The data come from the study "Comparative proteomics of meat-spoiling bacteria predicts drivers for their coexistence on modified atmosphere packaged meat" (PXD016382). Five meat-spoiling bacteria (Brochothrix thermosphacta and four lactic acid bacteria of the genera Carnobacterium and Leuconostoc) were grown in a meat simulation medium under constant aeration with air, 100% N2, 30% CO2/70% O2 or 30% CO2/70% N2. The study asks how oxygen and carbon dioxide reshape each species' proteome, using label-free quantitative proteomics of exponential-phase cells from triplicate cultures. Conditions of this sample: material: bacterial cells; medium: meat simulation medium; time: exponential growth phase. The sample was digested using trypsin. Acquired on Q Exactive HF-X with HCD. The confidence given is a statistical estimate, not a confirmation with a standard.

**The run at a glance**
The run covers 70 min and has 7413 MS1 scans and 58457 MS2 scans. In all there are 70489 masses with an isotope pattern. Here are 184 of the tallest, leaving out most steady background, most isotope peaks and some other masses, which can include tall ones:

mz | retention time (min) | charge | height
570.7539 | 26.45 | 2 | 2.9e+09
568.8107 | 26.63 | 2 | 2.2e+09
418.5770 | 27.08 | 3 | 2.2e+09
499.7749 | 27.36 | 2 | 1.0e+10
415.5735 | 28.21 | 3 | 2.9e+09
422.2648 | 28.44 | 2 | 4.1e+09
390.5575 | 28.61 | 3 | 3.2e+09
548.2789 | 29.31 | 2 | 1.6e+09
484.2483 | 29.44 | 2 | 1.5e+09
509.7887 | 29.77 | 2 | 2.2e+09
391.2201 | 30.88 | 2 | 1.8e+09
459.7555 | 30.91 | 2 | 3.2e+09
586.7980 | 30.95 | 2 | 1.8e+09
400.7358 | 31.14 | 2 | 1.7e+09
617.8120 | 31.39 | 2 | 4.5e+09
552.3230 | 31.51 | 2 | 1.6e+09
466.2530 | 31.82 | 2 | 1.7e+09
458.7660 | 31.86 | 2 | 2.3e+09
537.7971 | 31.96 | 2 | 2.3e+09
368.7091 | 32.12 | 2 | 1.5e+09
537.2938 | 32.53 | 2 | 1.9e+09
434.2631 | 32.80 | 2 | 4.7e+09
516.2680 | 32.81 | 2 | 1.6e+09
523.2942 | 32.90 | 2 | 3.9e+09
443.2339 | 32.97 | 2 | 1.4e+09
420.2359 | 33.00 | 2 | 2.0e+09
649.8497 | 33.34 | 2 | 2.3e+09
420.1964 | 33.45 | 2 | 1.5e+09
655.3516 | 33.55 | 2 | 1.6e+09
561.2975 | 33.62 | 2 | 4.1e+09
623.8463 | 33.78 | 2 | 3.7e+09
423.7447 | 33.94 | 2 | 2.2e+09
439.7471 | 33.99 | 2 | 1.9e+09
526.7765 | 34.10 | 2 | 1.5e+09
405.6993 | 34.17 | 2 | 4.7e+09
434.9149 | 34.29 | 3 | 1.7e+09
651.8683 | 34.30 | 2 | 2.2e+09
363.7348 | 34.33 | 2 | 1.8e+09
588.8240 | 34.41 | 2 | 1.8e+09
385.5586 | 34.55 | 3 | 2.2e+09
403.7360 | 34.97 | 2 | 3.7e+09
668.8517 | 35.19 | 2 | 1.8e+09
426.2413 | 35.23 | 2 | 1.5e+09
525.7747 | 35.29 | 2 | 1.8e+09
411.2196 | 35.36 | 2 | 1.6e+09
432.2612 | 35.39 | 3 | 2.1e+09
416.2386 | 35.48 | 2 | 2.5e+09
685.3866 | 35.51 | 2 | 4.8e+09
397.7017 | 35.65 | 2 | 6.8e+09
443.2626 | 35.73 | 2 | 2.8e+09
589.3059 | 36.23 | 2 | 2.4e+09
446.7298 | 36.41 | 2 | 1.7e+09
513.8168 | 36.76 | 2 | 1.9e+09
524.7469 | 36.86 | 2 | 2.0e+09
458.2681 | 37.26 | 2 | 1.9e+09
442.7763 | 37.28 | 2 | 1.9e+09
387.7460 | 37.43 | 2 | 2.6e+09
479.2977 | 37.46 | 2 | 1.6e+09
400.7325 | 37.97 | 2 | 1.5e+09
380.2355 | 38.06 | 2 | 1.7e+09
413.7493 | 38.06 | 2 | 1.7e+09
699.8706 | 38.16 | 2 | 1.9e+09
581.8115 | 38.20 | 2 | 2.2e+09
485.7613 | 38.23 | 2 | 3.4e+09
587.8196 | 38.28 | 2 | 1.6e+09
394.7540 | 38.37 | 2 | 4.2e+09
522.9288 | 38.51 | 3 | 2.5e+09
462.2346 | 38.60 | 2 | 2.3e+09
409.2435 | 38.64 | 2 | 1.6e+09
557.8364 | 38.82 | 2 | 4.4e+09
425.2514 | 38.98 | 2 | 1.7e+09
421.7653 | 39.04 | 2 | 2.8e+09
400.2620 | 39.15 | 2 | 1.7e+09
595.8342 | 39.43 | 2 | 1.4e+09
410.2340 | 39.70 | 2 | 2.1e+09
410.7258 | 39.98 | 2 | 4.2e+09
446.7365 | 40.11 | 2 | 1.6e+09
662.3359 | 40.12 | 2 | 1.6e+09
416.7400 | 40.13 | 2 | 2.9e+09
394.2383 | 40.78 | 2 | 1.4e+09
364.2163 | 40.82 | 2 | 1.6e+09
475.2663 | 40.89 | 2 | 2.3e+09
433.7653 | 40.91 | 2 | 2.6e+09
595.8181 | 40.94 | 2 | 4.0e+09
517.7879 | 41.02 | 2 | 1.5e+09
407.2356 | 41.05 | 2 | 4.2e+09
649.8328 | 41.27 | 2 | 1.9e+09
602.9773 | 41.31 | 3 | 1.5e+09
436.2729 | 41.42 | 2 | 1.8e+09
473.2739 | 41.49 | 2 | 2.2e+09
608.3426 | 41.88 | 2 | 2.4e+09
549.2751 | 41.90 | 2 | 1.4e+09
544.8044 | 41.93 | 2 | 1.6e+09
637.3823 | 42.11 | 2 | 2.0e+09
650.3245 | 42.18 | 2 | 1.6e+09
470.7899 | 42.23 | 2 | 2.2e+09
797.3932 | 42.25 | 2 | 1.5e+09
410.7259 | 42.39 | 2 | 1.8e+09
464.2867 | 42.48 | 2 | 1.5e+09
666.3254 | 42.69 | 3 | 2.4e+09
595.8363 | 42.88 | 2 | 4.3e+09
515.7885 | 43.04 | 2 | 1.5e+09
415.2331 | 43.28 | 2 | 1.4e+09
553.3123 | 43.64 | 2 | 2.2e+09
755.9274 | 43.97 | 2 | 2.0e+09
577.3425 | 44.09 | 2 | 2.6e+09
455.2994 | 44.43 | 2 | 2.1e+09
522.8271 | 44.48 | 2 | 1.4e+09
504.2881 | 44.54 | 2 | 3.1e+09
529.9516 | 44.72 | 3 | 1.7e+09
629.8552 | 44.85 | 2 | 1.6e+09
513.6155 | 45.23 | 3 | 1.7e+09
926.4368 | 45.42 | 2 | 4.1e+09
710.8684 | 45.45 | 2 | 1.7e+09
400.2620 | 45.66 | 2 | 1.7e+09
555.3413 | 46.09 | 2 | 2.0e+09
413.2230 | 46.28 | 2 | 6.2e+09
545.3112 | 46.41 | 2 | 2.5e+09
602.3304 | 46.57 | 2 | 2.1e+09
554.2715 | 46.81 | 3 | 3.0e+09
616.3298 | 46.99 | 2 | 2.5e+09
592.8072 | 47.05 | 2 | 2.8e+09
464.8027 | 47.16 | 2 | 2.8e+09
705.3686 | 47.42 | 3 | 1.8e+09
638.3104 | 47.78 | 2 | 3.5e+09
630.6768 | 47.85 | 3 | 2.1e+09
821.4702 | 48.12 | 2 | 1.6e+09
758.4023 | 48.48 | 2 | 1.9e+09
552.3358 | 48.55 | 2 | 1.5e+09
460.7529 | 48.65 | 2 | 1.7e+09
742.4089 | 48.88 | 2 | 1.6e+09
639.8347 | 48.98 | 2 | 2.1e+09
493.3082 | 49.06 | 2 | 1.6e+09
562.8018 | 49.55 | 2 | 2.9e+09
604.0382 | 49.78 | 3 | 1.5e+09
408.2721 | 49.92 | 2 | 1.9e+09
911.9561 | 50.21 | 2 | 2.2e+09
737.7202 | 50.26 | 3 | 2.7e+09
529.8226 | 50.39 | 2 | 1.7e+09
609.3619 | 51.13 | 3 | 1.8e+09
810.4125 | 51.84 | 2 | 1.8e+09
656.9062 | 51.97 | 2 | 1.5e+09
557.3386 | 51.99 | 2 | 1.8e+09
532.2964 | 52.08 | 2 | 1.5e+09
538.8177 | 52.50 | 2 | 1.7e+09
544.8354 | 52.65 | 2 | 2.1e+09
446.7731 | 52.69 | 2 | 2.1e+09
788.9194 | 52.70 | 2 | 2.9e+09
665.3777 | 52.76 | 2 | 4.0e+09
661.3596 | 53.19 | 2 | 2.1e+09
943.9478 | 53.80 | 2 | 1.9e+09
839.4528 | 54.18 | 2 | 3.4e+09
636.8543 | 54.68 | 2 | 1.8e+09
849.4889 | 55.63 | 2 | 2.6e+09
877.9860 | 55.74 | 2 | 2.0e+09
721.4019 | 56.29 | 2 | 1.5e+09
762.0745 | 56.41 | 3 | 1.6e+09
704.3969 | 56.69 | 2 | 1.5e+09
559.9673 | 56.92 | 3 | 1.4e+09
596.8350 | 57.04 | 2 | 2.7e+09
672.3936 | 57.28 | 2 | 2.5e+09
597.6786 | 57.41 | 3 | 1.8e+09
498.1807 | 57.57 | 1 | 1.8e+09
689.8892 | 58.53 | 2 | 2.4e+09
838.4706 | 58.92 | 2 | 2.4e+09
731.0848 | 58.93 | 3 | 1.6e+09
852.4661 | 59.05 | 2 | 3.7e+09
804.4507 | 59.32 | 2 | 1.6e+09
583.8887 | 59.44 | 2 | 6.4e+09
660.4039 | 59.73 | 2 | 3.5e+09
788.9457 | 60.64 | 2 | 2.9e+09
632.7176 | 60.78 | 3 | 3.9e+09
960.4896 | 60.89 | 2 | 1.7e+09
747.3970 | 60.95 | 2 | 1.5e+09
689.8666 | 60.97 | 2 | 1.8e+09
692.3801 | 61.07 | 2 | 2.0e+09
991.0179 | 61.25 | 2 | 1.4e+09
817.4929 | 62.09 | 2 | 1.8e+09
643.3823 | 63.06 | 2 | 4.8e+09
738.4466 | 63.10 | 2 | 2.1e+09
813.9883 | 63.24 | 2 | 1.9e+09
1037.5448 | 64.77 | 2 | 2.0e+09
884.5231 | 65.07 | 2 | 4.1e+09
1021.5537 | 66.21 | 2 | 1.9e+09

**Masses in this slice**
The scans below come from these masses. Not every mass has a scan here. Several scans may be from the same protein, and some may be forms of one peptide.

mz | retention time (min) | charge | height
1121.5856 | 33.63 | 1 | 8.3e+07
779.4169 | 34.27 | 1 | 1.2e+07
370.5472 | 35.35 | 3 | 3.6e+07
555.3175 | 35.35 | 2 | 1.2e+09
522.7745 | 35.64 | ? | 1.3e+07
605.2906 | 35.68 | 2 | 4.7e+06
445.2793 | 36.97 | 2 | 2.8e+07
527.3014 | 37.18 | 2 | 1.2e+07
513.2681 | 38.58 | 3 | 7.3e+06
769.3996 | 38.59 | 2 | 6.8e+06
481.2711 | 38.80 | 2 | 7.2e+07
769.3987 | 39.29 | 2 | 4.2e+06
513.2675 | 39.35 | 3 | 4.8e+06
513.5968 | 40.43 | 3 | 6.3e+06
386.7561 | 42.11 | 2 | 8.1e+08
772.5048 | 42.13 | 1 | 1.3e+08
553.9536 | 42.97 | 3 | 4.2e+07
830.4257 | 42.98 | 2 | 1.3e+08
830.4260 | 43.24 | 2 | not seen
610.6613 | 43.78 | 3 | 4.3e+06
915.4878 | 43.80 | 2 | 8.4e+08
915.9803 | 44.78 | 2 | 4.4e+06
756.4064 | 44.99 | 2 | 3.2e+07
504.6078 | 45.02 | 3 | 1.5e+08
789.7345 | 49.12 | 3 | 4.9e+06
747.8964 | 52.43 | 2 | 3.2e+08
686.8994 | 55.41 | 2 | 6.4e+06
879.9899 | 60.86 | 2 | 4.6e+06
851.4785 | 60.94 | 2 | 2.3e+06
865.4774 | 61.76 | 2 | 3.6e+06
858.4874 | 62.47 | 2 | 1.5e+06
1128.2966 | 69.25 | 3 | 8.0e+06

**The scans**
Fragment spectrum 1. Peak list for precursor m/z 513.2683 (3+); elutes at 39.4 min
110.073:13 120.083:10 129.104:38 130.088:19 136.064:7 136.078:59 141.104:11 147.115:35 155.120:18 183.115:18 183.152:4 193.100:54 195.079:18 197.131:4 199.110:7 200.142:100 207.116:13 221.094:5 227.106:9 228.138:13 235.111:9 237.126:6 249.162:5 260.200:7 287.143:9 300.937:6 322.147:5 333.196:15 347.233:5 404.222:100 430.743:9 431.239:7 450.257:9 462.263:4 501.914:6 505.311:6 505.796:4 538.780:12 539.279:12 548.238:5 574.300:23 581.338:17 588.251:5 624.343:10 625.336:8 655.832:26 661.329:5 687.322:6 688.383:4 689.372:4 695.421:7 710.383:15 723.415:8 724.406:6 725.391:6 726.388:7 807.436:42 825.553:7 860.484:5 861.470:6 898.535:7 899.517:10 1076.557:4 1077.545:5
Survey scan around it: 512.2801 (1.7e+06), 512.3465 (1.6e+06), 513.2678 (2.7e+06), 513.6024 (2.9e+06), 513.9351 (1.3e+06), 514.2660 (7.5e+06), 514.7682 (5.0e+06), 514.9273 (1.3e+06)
Assignment: NIYASEHVYNSIK
Estimated confidence: 99%
Could also be: none in contention
Peak assignments: 110.073: immonium H, 129.104: y1-H2O+, 130.088: y1-NH3+, 136.078: immonium Y, 147.115: y1+, 200.142: a2+, 228.138: b2+, 260.200: y2+, 322.147: YAS internal, 347.233: y3+, 430.743: y7++, 538.780: y9++, 539.279: y9++ isotope, 574.300: y10++, 624.343: y5+, 655.832: y11++, 723.415: y6+, 860.484: y7+, 1076.557: y9+

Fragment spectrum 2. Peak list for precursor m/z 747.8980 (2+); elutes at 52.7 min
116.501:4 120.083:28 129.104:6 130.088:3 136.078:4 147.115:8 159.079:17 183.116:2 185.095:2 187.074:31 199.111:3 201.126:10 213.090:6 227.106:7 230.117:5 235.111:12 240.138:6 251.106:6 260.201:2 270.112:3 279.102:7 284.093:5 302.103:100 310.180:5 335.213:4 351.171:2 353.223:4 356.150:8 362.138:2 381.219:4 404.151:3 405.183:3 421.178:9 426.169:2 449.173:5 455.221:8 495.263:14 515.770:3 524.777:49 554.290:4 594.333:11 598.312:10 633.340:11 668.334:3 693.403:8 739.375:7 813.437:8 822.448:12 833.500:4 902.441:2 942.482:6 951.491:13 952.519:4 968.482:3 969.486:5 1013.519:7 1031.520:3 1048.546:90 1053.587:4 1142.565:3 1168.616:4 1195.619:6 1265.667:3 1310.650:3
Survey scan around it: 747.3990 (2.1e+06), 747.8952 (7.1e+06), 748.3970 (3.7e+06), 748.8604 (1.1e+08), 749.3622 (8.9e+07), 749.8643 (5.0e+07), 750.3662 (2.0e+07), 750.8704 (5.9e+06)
Assignment: (pyro)-QKLEAEGAYFLSR
Estimated confidence: 80%
Could also be: EVPDGYAQNFLIK with an M+1 precursor - 15%
Peak assignments under the best match: 120.083: immonium F, 136.078: immonium Y, 240.138: b2+, 335.213: b3-H2O+, 353.223: b3+, 739.375: b7+, 813.437: y7+, 942.482: y8+, 1013.519: y9+, 1142.565: y10+
Likely co-fragmented peptide: DADFPEEVVNAYK [z=2] - 147.115: y1+, 187.074: b2+, 302.103: b3+, 310.180: y2+, 381.219: y3+, 449.173: b4+, 495.263: y4+, 594.333: y5+, 693.403: y6+, 822.448: y7+, 951.491: y8+, 1048.546: y9+, 1195.619: y10+, 1310.650: y11+

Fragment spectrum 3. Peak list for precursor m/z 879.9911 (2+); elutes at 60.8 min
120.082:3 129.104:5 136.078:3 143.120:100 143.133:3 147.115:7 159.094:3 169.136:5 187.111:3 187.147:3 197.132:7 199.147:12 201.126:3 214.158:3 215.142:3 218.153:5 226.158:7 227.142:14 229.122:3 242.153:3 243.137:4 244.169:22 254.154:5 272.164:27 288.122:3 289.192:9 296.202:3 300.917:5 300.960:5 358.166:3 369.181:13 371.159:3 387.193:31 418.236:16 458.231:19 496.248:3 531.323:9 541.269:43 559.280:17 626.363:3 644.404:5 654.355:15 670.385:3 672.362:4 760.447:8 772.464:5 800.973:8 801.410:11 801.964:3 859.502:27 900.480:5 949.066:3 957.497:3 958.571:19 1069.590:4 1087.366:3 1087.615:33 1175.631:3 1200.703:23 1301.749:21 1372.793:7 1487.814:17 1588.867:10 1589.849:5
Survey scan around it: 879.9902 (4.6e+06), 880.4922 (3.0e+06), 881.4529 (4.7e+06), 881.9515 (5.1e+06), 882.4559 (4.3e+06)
Assignment: (cam)-ITDATLEVSQLIEAAK
Estimated confidence: 85%
Could also be: none in contention
Peak assignments: 129.104: y1-H2O+, 143.120: a1+, 147.115: y1+, 187.111: VS internal, 187.147: TL-CO internal, 197.132: TL-H2O internal, 201.126: y2-NH3+, 214.158: QL-CO internal, 215.142: TL internal, 218.153: y2+, 229.122: EV internal, 242.153: QL internal, 243.137: LE internal, 244.169: a2+, 254.154: b2-H2O+, 272.164: b2+, 288.122: TDA internal, 289.192: y3+, 369.181: b3-H2O+, 387.193: b3+, 418.236: y4+, 458.231: b4+, 531.323: y5+, 541.269: b5-H2O+, 559.280: b5+, 644.404: y6+, 654.355: b6-H2O+, 672.362: b6+, 772.464: y7+, 801.410: b7+, 859.502: y8+, 900.480: b8+, 958.571: y9+, 1087.615: y10+, 1200.703: y11+, 1301.749: y12+, 1372.793: y13+, 1487.814: y14+, 1588.867: y15+

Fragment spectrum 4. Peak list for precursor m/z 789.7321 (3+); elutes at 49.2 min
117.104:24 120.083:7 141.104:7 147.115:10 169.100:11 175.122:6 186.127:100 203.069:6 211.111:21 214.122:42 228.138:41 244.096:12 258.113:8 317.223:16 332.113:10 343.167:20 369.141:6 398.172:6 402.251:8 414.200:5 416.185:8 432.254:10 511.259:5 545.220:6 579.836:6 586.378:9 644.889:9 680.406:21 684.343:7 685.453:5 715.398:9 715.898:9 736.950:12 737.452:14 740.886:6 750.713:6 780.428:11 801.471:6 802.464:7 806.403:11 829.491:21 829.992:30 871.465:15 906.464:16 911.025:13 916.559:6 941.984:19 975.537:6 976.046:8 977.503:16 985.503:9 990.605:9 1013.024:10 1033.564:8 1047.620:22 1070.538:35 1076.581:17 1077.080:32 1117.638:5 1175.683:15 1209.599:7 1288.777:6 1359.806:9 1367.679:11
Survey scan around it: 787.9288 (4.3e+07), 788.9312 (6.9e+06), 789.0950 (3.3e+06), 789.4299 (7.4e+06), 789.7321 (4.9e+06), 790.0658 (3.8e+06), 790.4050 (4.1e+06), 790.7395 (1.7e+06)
Assignment: unknown

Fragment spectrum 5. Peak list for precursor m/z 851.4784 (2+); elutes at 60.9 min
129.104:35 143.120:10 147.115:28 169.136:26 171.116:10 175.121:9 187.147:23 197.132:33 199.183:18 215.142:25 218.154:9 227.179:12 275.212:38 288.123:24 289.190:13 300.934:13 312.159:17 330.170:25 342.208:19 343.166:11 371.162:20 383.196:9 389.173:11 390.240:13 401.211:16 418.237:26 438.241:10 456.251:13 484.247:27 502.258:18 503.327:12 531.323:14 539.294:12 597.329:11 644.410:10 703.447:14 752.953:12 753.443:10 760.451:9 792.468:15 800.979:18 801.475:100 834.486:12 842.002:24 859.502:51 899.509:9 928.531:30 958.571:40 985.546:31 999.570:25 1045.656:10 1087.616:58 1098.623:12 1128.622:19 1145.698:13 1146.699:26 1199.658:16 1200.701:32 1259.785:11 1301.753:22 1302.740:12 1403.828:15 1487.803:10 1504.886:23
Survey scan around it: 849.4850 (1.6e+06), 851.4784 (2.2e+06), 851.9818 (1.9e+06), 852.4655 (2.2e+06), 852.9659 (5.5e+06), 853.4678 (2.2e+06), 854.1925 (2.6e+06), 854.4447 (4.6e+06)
Compared with scan 3, the neutral mass is about 57.03 Da lighter. Recurring here: scan 3's y4+, y5+, y6+, y8+, y9+, y10+, y11+ and y12+. Shifted by that mass: that scan's b2+ to 215.142, b3+ to 330.170, b4+ to 401.211, b5+ to 502.258.
Assignment: ITDATLEVSQLIEAAK
Estimated confidence: 99%
Could also be: none in contention
Peak assignments: 129.104: y1-H2O+, 147.115: y1+, 187.147: a2+, 197.132: b2-H2O+, 215.142: b2+, 218.154: y2+, 288.123: TDA internal, 289.190: y3+, 312.159: b3-H2O+, 330.170: b3+, 383.196: b4-H2O+, 389.173: TDAT internal, 401.211: b4+, 418.237: y4+, 484.247: b5-H2O+, 502.258: b5+, 531.323: y5+, 597.329: b6-H2O+, 644.410: y6+, 859.502: y8+, 958.571: y9+, 1087.616: y10+, 1200.701: y11+, 1301.753: y12+
Likely co-fragmented peptide: LLDYAEAGDNIGALLR [z=2] - 175.121: y1+, 227.179: b2+, 342.208: b3+, 928.531: y9+, 999.570: y10+, 1128.622: y11+, 1199.658: y12+

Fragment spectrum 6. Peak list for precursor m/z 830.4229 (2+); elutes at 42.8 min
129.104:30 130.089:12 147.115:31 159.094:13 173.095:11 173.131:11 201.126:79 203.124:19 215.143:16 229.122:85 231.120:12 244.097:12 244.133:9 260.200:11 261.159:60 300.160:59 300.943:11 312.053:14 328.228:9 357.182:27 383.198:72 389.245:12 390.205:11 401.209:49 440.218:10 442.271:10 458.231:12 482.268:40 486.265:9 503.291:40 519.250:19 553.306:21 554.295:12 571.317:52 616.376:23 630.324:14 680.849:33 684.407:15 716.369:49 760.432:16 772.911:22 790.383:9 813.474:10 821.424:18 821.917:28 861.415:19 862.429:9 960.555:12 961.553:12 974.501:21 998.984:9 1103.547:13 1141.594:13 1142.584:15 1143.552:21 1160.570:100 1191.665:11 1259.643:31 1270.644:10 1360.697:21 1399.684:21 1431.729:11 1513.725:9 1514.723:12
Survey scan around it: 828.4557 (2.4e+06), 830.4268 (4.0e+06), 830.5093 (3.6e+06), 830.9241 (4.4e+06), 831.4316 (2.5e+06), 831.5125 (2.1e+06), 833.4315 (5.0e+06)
Assignment: DIATVGEIARDEENK
Estimated confidence: 99%
Could also be: none in contention
Peak assignments: 129.104: y1-H2O+, 130.089: y1-NH3+, 147.115: y1+, 173.095: AT internal, 201.126: a2+, 229.122: b2+, 244.097: EN internal, 244.133: y2-NH3+, 261.159: y2+, 300.160: b3+, 383.198: b4-H2O+, 390.205: y3+, 401.209: b4+, 482.268: b5-H2O+, 519.250: y4+, 630.324: y11++, 680.849: y12++, 716.369: y13++, 772.911: y14++, 790.383: y6+, 821.424: parent-H2O++, 821.917: parent-NH3++, 861.415: y7+, 974.501: y8+, 1103.547: y9+, 1141.594: b11+, 1143.552: y10-NH3+, 1160.570: y10+, 1259.643: y11+, 1270.644: b12+, 1360.697: y12+, 1399.684: b13+, 1431.729: y13+, 1513.725: b14+, 1514.723: b14+ isotope

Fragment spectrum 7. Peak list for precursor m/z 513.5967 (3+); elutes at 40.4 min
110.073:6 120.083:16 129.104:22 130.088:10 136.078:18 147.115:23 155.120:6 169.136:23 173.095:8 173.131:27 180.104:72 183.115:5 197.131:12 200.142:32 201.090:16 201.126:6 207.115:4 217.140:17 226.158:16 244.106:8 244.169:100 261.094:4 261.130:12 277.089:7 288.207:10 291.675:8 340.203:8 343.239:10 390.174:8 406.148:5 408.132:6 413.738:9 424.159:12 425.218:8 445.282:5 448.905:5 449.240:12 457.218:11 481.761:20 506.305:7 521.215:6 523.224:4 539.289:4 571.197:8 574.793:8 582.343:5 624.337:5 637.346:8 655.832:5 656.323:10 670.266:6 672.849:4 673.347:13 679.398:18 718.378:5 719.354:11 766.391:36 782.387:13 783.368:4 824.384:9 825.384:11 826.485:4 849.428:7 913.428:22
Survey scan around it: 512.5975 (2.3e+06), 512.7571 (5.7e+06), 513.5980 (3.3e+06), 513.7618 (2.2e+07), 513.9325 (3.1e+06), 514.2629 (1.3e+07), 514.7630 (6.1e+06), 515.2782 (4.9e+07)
Assignment: N(deam)IYASEHVYNSIK
Estimated confidence: 25%
Could also be: none in contention
Peak assignments: 110.073: immonium H, 130.088: y1-NH3+, 136.078: immonium Y, 147.115: y1+, 201.126: a2+, 624.337: y5+, 655.832: y11++

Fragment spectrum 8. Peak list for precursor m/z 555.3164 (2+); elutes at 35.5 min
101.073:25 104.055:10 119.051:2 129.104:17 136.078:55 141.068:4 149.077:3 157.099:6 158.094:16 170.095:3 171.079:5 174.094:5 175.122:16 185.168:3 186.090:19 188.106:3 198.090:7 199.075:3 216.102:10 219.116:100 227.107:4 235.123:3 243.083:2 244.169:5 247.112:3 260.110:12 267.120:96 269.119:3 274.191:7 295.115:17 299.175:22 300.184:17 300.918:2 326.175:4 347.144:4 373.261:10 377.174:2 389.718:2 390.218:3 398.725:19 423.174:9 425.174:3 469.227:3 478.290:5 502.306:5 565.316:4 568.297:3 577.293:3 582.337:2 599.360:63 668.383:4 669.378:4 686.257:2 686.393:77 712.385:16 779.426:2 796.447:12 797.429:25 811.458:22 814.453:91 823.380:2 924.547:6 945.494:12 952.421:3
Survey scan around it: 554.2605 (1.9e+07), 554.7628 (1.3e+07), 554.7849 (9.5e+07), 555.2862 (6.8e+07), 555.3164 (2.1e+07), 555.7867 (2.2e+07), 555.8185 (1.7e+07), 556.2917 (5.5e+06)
Assignment: NAIVFSPHPK
Estimated confidence: 90%
Could also be: none in contention
Peak assignments: 129.104: y1-H2O+, 158.094: a2+, 186.090: b2+, 244.169: y2+, 299.175: b3+, 565.316: y5+, 712.385: y6+, 811.458: y7+, 924.547: y8+
Likely co-fragmented peptide: YMQSPEVVR [z=2] - 175.122: y1+, 274.191: y2+, 295.115: b2+, 373.261: y3+, 423.174: b3+, 502.306: y4+, 599.360: y5+, 686.393: y6+, 814.453: y7+, 945.494: y8+

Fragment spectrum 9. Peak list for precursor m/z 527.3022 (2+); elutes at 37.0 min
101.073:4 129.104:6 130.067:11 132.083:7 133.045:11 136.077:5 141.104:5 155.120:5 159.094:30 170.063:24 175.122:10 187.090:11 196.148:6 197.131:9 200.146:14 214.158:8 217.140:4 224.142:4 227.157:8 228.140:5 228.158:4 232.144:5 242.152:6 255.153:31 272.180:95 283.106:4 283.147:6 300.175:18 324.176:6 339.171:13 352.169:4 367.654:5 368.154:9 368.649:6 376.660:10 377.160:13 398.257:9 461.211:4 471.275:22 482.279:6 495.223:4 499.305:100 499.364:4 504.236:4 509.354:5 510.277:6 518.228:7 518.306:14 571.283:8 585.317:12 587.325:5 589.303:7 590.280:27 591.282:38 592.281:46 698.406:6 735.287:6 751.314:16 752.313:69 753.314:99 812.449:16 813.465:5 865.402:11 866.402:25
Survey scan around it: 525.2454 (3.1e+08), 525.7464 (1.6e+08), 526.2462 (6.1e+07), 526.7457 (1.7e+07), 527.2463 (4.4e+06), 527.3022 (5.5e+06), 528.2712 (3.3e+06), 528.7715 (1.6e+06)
Assignment: QLNLNPAQR
Estimated confidence: 90%
Could also be: none in contention
Peak assignments: 101.073: a1+, 175.122: y1+, 214.158: a2+, 224.142: b2-H2O+, 242.152: b2+, 339.171: b3-NH3+, 471.275: y4+, 585.317: y5+, 698.406: y6+, 812.449: y7+

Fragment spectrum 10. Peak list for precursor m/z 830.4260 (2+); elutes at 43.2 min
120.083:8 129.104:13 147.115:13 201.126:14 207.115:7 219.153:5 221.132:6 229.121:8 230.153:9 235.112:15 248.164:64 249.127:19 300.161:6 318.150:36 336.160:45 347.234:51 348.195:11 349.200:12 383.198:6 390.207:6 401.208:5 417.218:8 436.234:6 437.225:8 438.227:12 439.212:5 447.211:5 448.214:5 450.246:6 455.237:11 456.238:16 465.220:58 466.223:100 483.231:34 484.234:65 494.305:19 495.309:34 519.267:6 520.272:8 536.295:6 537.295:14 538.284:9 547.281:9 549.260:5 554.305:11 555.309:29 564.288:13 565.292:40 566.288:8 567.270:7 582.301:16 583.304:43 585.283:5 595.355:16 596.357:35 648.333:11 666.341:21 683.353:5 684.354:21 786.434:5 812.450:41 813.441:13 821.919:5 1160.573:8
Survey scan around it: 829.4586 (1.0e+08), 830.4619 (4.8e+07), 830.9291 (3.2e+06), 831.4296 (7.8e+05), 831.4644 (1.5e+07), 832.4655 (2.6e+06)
The same precursor as scan 6 and at about the same time. Recurring here: scan 6's b2+, b3+, b4+, y1+, y3+ and y10+.
Assignment: DIATVGEIARDEENK
Estimated confidence: 90%
Could also be: none in contention
Peak assignments: 129.104: y1-H2O+, 147.115: y1+, 201.126: a2+, 229.121: b2+, 300.161: b3+, 383.198: b4-H2O+, 390.207: y3+, 401.208: b4+, 1160.573: y10+

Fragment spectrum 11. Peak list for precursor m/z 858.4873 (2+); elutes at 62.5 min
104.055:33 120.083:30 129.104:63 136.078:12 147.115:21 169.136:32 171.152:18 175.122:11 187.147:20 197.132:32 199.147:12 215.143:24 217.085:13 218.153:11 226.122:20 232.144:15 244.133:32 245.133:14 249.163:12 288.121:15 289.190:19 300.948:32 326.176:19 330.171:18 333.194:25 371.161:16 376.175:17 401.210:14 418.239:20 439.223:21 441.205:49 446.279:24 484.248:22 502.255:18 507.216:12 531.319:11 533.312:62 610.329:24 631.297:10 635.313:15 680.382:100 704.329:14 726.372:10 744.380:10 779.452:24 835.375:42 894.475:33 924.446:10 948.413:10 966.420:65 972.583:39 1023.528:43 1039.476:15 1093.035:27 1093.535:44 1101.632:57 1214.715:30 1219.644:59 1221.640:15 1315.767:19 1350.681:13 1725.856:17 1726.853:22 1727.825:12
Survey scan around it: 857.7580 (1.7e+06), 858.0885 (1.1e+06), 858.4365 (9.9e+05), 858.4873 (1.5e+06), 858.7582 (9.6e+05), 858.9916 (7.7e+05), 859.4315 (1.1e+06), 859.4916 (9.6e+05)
Assignment: no confident match

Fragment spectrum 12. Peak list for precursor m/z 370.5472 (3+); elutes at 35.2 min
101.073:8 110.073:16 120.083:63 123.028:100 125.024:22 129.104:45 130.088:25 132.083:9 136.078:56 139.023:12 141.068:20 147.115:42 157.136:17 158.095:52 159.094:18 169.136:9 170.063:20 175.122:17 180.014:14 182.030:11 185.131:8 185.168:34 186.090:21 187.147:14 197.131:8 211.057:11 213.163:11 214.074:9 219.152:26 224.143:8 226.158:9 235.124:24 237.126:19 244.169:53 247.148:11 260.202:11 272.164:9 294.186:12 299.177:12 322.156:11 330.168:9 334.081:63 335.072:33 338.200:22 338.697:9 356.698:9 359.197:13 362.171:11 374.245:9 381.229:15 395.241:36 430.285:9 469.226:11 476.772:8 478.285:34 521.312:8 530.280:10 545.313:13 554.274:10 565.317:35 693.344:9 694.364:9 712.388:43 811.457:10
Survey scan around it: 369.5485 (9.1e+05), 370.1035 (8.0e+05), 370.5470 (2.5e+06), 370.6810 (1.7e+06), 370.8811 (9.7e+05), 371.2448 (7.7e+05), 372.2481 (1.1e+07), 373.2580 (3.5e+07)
The same neutral mass as scan 8, in a different charge state and at about the same time. Recurring here: scan 8's b2+, b3+, y2+, y5+, y6+ and y7+.
Assignment: NAIVFSPHPK
Estimated confidence: 99%
Could also be: none in contention
Peak assignments: 110.073: immonium H, 120.083: immonium F, 129.104: y1-H2O+, 130.088: y1-NH3+, 147.115: y1+, 158.095: a2+, 186.090: b2+, 226.158: y2-H2O+, 244.169: y2+, 299.177: b3+, 322.156: SPH internal, 356.698: y6++, 381.229: y3+, 469.226: FSPH internal, 478.285: y4+, 545.313: b5+, 565.317: y5+, 712.388: y6+, 811.457: y7+

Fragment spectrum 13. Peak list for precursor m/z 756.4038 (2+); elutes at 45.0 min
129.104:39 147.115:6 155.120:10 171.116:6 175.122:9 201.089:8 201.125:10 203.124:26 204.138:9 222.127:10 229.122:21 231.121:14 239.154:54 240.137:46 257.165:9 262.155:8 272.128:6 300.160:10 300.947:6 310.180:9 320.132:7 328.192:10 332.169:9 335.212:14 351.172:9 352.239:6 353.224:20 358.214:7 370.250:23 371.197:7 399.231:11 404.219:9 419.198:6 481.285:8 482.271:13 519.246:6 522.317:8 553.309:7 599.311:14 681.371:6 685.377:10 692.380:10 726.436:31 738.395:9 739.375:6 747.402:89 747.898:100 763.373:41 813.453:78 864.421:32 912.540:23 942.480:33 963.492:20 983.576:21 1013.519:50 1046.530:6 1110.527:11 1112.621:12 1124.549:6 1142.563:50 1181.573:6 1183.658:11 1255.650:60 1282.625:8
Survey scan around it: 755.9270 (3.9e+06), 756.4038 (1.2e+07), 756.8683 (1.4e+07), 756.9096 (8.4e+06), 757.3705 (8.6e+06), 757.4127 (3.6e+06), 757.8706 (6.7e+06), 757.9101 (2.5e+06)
Assignment: QKLEAEGAYFLSR
Estimated confidence: 90%
Could also be: none in contention
Peak assignments: 175.122: y1+, 201.089: EA internal, 201.125: LS internal, 239.154: b2-H2O+, 240.137: b2-NH3+, 257.165: b2+, 262.155: y2+, 352.239: b3-H2O+, 353.224: b3-NH3+, 358.214: y3-NH3+, 370.250: b3+, 481.285: b4-H2O+, 482.271: b4-NH3+, 553.309: b5-NH3+, 681.371: b6-H2O+, 685.377: y5+, 692.380: y12++, 738.395: b7-H2O+, 739.375: b7-NH3+, 747.402: parent-H2O++, 747.898: parent-NH3++, 942.480: y8+, 1013.519: y9+, 1124.549: y10-H2O+, 1142.563: y10+, 1255.650: y11+
Likely co-fragmented peptide: VMTAM(ox)VTPFDAEGK [z=2] - 147.115: y1+, 204.138: y2+, 231.121: b2+, 332.169: b3+, 404.219: y4+, 519.246: y5+, 763.373: y7+, 864.421: y8+, 963.492: y9+, 1110.527: y10+, 1181.573: y11+, 1282.625: y12+

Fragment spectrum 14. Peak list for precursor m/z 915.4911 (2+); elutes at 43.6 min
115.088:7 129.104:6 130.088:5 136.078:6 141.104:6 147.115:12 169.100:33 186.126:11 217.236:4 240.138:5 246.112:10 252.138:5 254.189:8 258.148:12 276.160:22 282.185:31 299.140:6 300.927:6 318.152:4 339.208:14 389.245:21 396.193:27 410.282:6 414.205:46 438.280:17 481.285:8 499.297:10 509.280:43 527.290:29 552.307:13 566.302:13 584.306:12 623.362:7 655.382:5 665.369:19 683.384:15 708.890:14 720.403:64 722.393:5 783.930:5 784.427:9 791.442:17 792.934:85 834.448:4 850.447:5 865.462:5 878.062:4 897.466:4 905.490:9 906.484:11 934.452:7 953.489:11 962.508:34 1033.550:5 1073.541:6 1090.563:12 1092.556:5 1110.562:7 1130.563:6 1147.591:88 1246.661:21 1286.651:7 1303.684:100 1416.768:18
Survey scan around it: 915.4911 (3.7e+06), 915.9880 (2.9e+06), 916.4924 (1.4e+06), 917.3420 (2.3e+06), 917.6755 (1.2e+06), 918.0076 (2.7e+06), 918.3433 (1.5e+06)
Assignment: SGTPAIGVGQGNAPAYIEK
Estimated confidence: 99%
Could also be: none in contention
Peak assignments: 129.104: y1-H2O+, 130.088: y1-NH3+, 136.078: immonium Y, 141.104: PA-CO internal, 147.115: y1+, 169.100: PA internal, 240.138: APA internal, 246.112: b3+, 258.148: y2-H2O+, 276.160: y2+, 282.185: PAI internal, 339.208: PAIG internal, 389.245: y3+, 396.193: b5-H2O+, 414.205: b5+, 438.280: PAIGV internal, 499.297: a6+, 509.280: b6-H2O+, 527.290: b6+, 552.307: y4+, 566.302: b7-H2O+, 665.369: b8-H2O+, 683.384: b8+, 708.890: y14++, 720.403: y6+, 722.393: b9-H2O+, 783.930: y16-H2O++, 784.427: y16-NH3++, 791.442: y7+, 792.934: y16++, 834.448: y17-H2O++, 850.447: b10-H2O+, 905.490: y8+, 906.484: parent-H2O++, 962.508: y9+, 1073.541: y10-NH3+, 1090.563: y10+, 1092.556: b13-H2O+, 1110.562: b13+, 1130.563: y11-NH3+, 1147.591: y11+, 1246.661: y12+, 1286.651: y13-NH3+, 1303.684: y13+, 1416.768: y14+

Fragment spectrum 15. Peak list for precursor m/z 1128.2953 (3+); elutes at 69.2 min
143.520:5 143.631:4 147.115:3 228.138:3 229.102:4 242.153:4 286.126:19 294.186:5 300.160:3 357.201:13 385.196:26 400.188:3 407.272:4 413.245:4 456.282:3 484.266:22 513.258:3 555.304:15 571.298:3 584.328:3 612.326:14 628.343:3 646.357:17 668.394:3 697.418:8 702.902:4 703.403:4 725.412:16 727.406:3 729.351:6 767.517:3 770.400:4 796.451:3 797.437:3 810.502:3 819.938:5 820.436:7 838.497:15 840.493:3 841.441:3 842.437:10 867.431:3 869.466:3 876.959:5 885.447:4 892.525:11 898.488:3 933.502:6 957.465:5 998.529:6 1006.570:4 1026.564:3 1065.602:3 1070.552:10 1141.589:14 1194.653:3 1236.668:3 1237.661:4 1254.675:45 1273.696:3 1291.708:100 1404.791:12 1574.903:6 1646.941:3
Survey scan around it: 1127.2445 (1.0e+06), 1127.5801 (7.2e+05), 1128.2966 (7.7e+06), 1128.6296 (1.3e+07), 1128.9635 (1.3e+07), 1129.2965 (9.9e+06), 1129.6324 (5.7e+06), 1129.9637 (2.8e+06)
Assignment: DEENKIIDIAIPMGVVAGLIPSTNPTSTVIFK
Estimated confidence: 99%
Could also be: none in contention
Peak assignments: 147.115: y1+, 228.138: VAG internal, 229.102: PM internal, 242.153: AGL internal, 286.126: PMG internal, 294.186: y2+, 300.160: DIA internal, 385.196: PMGV internal, 400.188: PSTN internal, 407.272: y3+, 413.245: IDIA internal, 484.266: PMGVV internal, 555.304: PMGVVA internal, 571.298: b10++, 646.357: y12++, 702.902: y13++, 703.403: y13++ isotope, 729.351: b6+, 770.400: b14++, 819.938: b15++, 820.436: b15++ isotope, 842.437: b7+, 869.466: b16++, 892.525: y8+, 933.502: b18++, 957.465: b8+, 1006.570: y9+, 1070.552: b9+, 1141.589: b10+, 1194.653: y11+, 1236.668: b11-H2O+, 1237.661: b24-NH3++, 1254.675: b11+, 1273.696: y12-H2O+, 1291.708: y12+, 1404.791: y13+, 1574.903: y15+

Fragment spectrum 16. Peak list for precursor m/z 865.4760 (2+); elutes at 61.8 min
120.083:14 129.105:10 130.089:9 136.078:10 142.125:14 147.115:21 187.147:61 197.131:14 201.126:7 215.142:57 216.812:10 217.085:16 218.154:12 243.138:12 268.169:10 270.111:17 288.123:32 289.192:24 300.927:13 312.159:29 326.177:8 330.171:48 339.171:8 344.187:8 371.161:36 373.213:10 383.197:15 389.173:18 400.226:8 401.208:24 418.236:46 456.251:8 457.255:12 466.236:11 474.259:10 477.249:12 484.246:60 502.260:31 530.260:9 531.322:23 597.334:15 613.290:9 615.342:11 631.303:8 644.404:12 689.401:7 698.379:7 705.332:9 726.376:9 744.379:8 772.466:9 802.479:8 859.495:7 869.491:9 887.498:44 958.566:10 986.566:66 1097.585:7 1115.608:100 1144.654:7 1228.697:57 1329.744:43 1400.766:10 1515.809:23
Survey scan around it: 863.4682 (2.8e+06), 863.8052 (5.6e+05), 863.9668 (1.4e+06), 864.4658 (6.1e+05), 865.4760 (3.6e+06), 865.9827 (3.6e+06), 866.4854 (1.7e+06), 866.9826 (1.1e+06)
Against scan 5, the neutral mass is about 28.00 Da heavier. Recurring here: scan 5's b4+, b5+, y1+, y2+, y3+, y4+, y5+ and y6+. Shifted by that mass: scan 5's y8+ to 887.498, y9+ to 986.566, y10+ to 1115.608, y11+ to 1228.697, y12+ to 1329.744.
Assignment: ITDATLEVS(fo)QLIEAAK
Estimated confidence: 90%
Could also be: none in contention
Peak assignments: 129.105: y1-H2O+, 130.089: y1-NH3+, 147.115: y1+, 187.147: a2+, 197.131: b2-H2O+, 201.126: y2-NH3+, 215.142: b2+, 217.085: TD internal, 218.154: y2+, 243.138: LE internal, 270.111: TDA-H2O internal, 288.123: TDA internal, 289.192: y3+, 312.159: b3-H2O+, 326.177: TLE-H2O internal, 330.171: b3+, 344.187: TLE internal, 373.213: a4+, 383.197: b4-H2O+, 389.173: TDAT internal, 400.226: y4-H2O+, 401.208: b4+, 418.236: y4+, 456.251: VS(fo)QL internal, 484.246: b5-H2O+, 502.260: b5+, 531.322: y5+, 597.334: b6-H2O+, 615.342: b6+, 644.404: y6+, 726.376: b7-H2O+, 744.379: b7+, 772.466: y7+, 869.491: y8-H2O+, 887.498: y8+, 986.566: y9+, 1097.585: y10-H2O+, 1115.608: y10+, 1228.697: y11+, 1329.744: y12+, 1400.766: y13+, 1515.809: y14+

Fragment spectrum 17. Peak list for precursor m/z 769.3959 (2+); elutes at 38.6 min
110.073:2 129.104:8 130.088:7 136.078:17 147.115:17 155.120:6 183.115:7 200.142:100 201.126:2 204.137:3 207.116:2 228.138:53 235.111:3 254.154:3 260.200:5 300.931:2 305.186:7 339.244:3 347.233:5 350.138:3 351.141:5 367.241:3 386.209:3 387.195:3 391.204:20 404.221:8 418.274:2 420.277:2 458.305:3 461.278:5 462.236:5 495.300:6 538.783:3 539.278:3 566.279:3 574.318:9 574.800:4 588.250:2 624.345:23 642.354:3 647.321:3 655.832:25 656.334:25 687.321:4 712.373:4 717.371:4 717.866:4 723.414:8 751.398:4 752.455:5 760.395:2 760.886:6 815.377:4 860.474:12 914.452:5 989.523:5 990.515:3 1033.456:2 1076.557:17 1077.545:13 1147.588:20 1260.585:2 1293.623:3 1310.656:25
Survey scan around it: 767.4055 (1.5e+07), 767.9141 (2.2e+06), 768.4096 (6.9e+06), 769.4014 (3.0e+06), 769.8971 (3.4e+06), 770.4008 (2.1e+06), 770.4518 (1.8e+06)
Same neutral mass as scan 1, in a different charge state. Shared peaks include that scan's y2+, y3+, y5+, y6+, y7+, y9+, y9++ and y11++.
Assignment: NIYASEHVYNSIK
Estimated confidence: 99%
Could also be: none in contention
Peak assignments: 110.073: immonium H, 129.104: y1-H2O+, 130.088: y1-NH3+, 136.078: immonium Y, 147.115: y1+, 183.115: SI-H2O internal, 200.142: a2+, 201.126: SI internal, 207.116: YA-CO internal, 228.138: b2+, 235.111: YA internal, 260.200: y2+, 347.233: y3+, 391.204: b3+, 461.278: y4+, 462.236: b4+, 538.783: y9++, 624.345: y5+, 647.321: y11-NH3++, 655.832: y11++, 656.334: y11++ isotope, 712.373: y12++, 723.414: y6+, 760.395: parent-H2O++, 760.886: parent-NH3++, 815.377: b7+, 860.474: y7+, 914.452: b8+, 989.523: y8+, 1076.557: y9+, 1147.588: y10+, 1260.585: b11-H2O+, 1293.623: y11-NH3+, 1310.656: y11+

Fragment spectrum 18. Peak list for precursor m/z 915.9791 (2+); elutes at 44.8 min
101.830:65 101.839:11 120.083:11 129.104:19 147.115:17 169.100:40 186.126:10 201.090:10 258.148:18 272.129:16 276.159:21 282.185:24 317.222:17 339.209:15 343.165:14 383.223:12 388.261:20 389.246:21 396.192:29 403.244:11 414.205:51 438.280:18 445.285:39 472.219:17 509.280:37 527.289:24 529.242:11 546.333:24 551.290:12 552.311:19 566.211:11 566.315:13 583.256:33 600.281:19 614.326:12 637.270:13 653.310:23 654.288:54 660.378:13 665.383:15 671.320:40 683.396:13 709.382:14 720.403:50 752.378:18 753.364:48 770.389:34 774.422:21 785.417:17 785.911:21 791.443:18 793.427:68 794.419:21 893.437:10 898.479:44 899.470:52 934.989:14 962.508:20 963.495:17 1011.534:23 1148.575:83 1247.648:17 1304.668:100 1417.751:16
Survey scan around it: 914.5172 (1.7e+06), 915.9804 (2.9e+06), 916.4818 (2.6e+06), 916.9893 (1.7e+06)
Compared with scan 14, the neutral mass is about 0.98 Da heavier. Shared peaks include scan 14's b5+, b6+, y1+, y2+, y3+, y4+, y6+ and y7+. Shifted by that mass: that scan's y9+ to 963.495, y11+ to 1148.575, y12+ to 1247.648, y13+ to 1304.668, y14+ to 1417.751.
Assignment: SGTPAIGVGQGN(deam)APAYIEK
Estimated confidence: 80%
Could also be: SGTPAIGVGQ(deam)GNAPAYIEK - 20%
Peak assignments under the best match: 129.104: y1-H2O+, 147.115: y1+, 258.148: y2-H2O+, 276.159: y2+, 282.185: PAI internal, 339.209: PAIG internal, 343.165: b4+, 389.246: y3+, 396.192: b5-H2O+, 414.205: b5+, 438.280: PAIGV internal, 509.280: b6-H2O+, 527.289: b6+, 552.311: y4+, 709.382: y14++, 720.403: y6+, 774.422: y7-NH3+, 791.443: y7+, 793.427: y16++, 963.495: y9+, 1148.575: y11+, 1247.648: y12+, 1304.668: y13+, 1417.751: y14+

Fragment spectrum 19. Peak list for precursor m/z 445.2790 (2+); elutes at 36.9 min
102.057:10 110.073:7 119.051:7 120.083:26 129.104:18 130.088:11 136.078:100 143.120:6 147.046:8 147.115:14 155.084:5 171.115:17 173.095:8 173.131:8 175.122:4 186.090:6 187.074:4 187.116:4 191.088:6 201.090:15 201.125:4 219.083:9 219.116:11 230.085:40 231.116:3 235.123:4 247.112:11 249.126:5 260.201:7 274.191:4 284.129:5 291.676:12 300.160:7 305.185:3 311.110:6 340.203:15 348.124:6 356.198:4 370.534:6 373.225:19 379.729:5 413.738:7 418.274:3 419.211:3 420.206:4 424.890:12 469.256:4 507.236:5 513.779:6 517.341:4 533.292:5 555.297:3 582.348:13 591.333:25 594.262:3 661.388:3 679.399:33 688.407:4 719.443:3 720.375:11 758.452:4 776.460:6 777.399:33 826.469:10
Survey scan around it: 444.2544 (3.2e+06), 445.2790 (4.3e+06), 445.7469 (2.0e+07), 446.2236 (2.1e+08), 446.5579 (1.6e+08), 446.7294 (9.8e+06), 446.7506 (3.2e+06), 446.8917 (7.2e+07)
Assignment: LGTTVLSAK
Estimated confidence: 90%
Could also be: none in contention
Peak assignments: 129.104: y1-H2O+, 130.088: y1-NH3+, 143.120: a2+, 147.115: y1+, 171.115: b2+, 201.125: y2-NH3+, 305.185: y3+, 379.729: y8-H2O++, 418.274: y4+, 517.341: y5+, 719.443: y7+, 758.452: y8-H2O+, 776.460: y8+

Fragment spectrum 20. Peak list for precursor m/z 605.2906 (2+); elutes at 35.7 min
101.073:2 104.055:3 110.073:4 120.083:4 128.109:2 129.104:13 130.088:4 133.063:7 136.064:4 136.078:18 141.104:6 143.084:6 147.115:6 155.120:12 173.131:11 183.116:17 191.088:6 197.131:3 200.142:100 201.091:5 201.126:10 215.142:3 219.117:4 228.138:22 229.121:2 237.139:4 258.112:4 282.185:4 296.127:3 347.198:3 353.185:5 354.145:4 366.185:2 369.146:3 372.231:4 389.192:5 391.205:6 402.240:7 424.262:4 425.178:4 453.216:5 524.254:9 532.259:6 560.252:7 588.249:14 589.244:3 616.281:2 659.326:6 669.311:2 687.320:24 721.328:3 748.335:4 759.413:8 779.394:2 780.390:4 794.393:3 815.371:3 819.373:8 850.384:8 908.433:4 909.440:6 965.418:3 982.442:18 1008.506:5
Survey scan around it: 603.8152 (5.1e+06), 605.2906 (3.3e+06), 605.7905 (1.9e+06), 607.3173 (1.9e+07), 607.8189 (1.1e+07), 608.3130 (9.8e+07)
Against scan 17, the neutral mass is about 328.21 Da lighter. Shared peaks include that scan's b2+, b3+ and b7+. Moved by the same mass: that scan's y4+ to 133.063 (y1+ here), y5+ to 296.127 (y2+ here), y7+ to 532.259 (y4+ here), y9+ to 748.335 (y6+ here), y10+ to 819.373 (y7+ here).
Assignment: NIYASEHVYN
Estimated confidence: 99%
Could also be: none in contention
Peak assignments: 110.073: immonium H, 133.063: y1+, 136.078: immonium Y, 200.142: a2+, 228.138: b2+, 237.139: HV internal, 296.127: y2+, 354.145: SEH internal, 366.185: EHV internal, 391.205: b3+, 453.216: SEHV internal, 532.259: y4+, 748.335: y6+, 815.371: b7+, 819.373: y7+, 965.418: y8-NH3+, 982.442: y8+

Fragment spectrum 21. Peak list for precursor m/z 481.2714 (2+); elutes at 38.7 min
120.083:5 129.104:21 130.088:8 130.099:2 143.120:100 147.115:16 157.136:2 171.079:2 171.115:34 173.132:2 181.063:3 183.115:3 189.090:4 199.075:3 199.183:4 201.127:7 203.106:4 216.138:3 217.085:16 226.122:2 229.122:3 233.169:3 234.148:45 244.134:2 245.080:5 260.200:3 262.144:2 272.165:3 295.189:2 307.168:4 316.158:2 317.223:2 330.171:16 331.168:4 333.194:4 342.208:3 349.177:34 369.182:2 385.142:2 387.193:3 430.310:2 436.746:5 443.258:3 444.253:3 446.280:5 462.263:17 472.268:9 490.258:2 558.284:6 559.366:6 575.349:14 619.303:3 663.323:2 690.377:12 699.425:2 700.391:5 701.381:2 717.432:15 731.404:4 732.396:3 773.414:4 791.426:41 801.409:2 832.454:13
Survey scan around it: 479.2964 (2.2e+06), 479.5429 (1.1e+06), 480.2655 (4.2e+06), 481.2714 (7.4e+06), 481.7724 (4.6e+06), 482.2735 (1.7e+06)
Assignment: AVTDIIN(deam)SK
Estimated confidence: 99%
Could also be: none in contention
Peak assignments: 129.104: y1-H2O+, 130.088: y1-NH3+, 143.120: a2+, 147.115: y1+, 171.115: b2+, 173.132: VT-CO internal, 183.115: VT-H2O internal, 189.090: TD-CO internal, 199.075: TD-H2O internal, 201.127: VT internal, 216.138: y2-H2O+, 217.085: TD internal, 229.122: DI internal, 234.148: y2+, 272.165: b3+, 330.171: TDI internal, 331.168: y3-H2O+, 342.208: DII internal, 349.177: y3+, 369.182: b4-H2O+, 387.193: b4+, 436.746: y8-H2O++, 443.258: TDII internal, 444.253: y4-H2O+, 462.263: y4+, 472.268: parent-H2O++, 575.349: y5+, 690.377: y6+, 773.414: y7-H2O+, 791.426: y7+

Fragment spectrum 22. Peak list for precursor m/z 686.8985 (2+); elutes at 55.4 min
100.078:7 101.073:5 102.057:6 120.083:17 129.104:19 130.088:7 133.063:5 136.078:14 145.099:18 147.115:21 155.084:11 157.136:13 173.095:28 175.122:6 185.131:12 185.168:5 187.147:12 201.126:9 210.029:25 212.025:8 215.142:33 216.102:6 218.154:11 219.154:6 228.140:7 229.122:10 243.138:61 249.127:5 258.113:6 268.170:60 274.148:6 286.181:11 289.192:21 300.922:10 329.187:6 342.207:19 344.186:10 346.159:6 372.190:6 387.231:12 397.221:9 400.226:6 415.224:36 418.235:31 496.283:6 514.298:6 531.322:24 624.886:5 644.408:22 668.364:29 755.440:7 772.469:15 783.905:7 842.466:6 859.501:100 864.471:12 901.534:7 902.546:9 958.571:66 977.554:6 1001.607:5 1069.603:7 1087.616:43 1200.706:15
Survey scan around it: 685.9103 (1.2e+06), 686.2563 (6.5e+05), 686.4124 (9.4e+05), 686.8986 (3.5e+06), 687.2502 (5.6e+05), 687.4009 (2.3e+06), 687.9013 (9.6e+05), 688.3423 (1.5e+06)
Against scan 5, this peptide measures about 329.16 Da lighter. The peaks in common include scan 5's y3+, y4+, y5+, y6+, y8+, y9+, y10+ and y11+. Shifted by that mass: scan 5's b5+ to 173.095 (b2+ here).
Assignment: ATLEVSQLIEAAK
Estimated confidence: 99%
Could also be: none in contention
Peak assignments: 101.073: immonium Q, 102.057: immonium E, 129.104: y1-H2O+, 130.088: y1-NH3+, 145.099: a2+, 147.115: y1+, 155.084: b2-H2O+, 173.095: b2+, 187.147: TL-CO internal, 201.126: y2-NH3+, 215.142: TL internal, 216.102: SQ internal, 218.154: y2+, 229.122: EV internal, 243.138: LE internal, 268.170: b3-H2O+, 286.181: b3+, 289.192: y3+, 329.187: SQL internal, 342.207: LEV internal, 344.186: TLE internal, 387.231: a4+, 400.226: y4-H2O+, 415.224: b4+, 418.235: y4+, 496.283: b5-H2O+, 514.298: b5+, 531.322: y5+, 644.408: y6+, 755.440: y7-NH3+, 772.469: y7+, 859.501: y8+, 958.571: y9+, 1069.603: y10-H2O+, 1087.616: y10+, 1200.706: y11+

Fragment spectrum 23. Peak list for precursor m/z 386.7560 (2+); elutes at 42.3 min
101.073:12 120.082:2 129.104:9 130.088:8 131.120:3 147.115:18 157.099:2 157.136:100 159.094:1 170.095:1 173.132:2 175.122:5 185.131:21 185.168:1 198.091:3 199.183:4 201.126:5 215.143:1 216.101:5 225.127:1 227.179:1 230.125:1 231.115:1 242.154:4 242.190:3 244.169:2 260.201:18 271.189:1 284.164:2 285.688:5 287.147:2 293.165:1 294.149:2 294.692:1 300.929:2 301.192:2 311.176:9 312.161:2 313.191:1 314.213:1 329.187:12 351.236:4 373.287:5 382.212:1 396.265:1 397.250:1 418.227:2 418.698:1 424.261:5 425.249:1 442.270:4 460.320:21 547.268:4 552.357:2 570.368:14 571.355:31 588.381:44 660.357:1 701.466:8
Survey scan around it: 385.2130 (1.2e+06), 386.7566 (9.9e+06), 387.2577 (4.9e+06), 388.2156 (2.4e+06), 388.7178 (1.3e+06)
Assignment: ALQSILK
Estimated confidence: 95%
Could also be: none in contention
Peak assignments: 101.073: immonium Q, 129.104: y1-H2O+, 130.088: y1-NH3+, 147.115: y1+, 157.136: a2+, 173.132: SI-CO internal, 185.131: b2+, 198.091: QS-H2O internal, 199.183: IL-CO internal, 201.126: SI internal, 216.101: QS internal, 227.179: IL internal, 242.154: LQ internal, 242.190: y2-H2O+, 260.201: y2+, 285.688: y5-H2O++, 294.692: y5++, 311.176: LQS-H2O internal, 313.191: b3+, 314.213: SIL internal, 329.187: LQS internal, 351.236: y6++, 373.287: y3+, 382.212: b4-H2O+, 442.270: LQSI internal, 460.320: y4+, 570.368: y5-H2O+, 571.355: y5-NH3+, 588.381: y5+, 701.466: y6+

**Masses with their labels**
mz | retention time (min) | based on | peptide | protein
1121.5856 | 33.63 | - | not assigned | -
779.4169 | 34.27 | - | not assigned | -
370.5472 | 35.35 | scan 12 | NAIVFSPHPK | Acetaldehyde dehydrogenase (A0A1D2LUF8)
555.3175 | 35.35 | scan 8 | NAIVFSPHPK | Acetaldehyde dehydrogenase (A0A1D2LUF8)
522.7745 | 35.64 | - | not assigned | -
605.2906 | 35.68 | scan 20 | NIYASEHVYN | Acetaldehyde dehydrogenase (A0A1D2LUF8)
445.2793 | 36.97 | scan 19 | LGTTVLSAK | eutL
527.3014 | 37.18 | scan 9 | QLNLNPAQR | eutL
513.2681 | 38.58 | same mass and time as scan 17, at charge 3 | NIYASEHVYNSIK | Acetaldehyde dehydrogenase (A0A1D2LUF8)
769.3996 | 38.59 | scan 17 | NIYASEHVYNSIK | Acetaldehyde dehydrogenase (A0A1D2LUF8)
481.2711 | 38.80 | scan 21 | AVTDIIN(deam)SK | Acetaldehyde dehydrogenase (A0A1D2LUF8)
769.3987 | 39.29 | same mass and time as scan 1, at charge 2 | NIYASEHVYNSIK | Acetaldehyde dehydrogenase (A0A1D2LUF8)
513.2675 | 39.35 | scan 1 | NIYASEHVYNSIK | Acetaldehyde dehydrogenase (A0A1D2LUF8)
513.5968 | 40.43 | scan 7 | N(deam)IYASEHVYNSIK (only a guess) | Acetaldehyde dehydrogenase (A0A1D2LUF8), if the peptide is right
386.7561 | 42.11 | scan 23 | ALQSILK | Acetaldehyde dehydrogenase (A0A1D2LUF8)
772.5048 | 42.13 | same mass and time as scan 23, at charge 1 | ALQSILK | Acetaldehyde dehydrogenase (A0A1D2LUF8)
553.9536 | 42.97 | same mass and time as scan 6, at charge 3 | DIATVGEIARDEENK | Acetaldehyde dehydrogenase (A0A1D2LUF8)
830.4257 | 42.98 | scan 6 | DIATVGEIARDEENK | Acetaldehyde dehydrogenase (A0A1D2LUF8)
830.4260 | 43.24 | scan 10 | DIATVGEIARDEENK | Acetaldehyde dehydrogenase (A0A1D2LUF8)
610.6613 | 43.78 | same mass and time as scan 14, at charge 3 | SGTPAIGVGQGNAPAYIEK | Acetaldehyde dehydrogenase (A0A1D2LUF8)
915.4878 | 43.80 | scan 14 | SGTPAIGVGQGNAPAYIEK | Acetaldehyde dehydrogenase (A0A1D2LUF8)
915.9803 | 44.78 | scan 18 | SGTPAIGVGQGN(deam)APAYIEK (site uncertain) | Acetaldehyde dehydrogenase (A0A1D2LUF8)
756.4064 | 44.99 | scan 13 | QKLEAEGAYFLSR | Acetaldehyde dehydrogenase (A0A1D2LUF8)
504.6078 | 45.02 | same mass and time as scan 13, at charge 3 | QKLEAEGAYFLSR | Acetaldehyde dehydrogenase (A0A1D2LUF8)
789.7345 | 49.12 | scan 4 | not assigned | -
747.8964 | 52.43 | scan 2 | (pyro)-QKLEAEGAYFLSR (uncertain) | Acetaldehyde dehydrogenase (A0A1D2LUF8), if the peptide is right
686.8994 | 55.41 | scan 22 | ATLEVSQLIEAAK | Acetaldehyde dehydrogenase (A0A1D2LUF8)
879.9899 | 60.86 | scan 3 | (cam)-ITDATLEVSQLIEAAK | Acetaldehyde dehydrogenase (A0A1D2LUF8)
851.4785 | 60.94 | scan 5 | ITDATLEVSQLIEAAK | Acetaldehyde dehydrogenase (A0A1D2LUF8)
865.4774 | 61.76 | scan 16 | ITDATLEVS(fo)QLIEAAK | Acetaldehyde dehydrogenase (A0A1D2LUF8)
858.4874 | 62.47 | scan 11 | not assigned | -
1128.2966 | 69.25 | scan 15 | DEENKIIDIAIPMGVVAGLIPSTNPTSTVIFK | Acetaldehyde dehydrogenase (A0A1D2LUF8)

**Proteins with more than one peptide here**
- Scans 1, 3, 5, 6, 8, 10, 12, 13, 14, 15, 16, 17, 18, 20, 21, 22 and 23: 11 peptides of Acetaldehyde dehydrogenase (BTBSAS_20015, A0A1D2LUF8). These scans cover residues 4-19, 71-125, 134-150, 207-225, 232-240 and 266-278 of its 446 residues. Scans 2 and 7 may belong here too.
- Scans 9 and 19: 2 peptides of Ethanolamine carboxysome structural protein, BMC family (eutL, A0A1D2L255). These scans cover residues 6-14 and 26-34 of its 217 residues.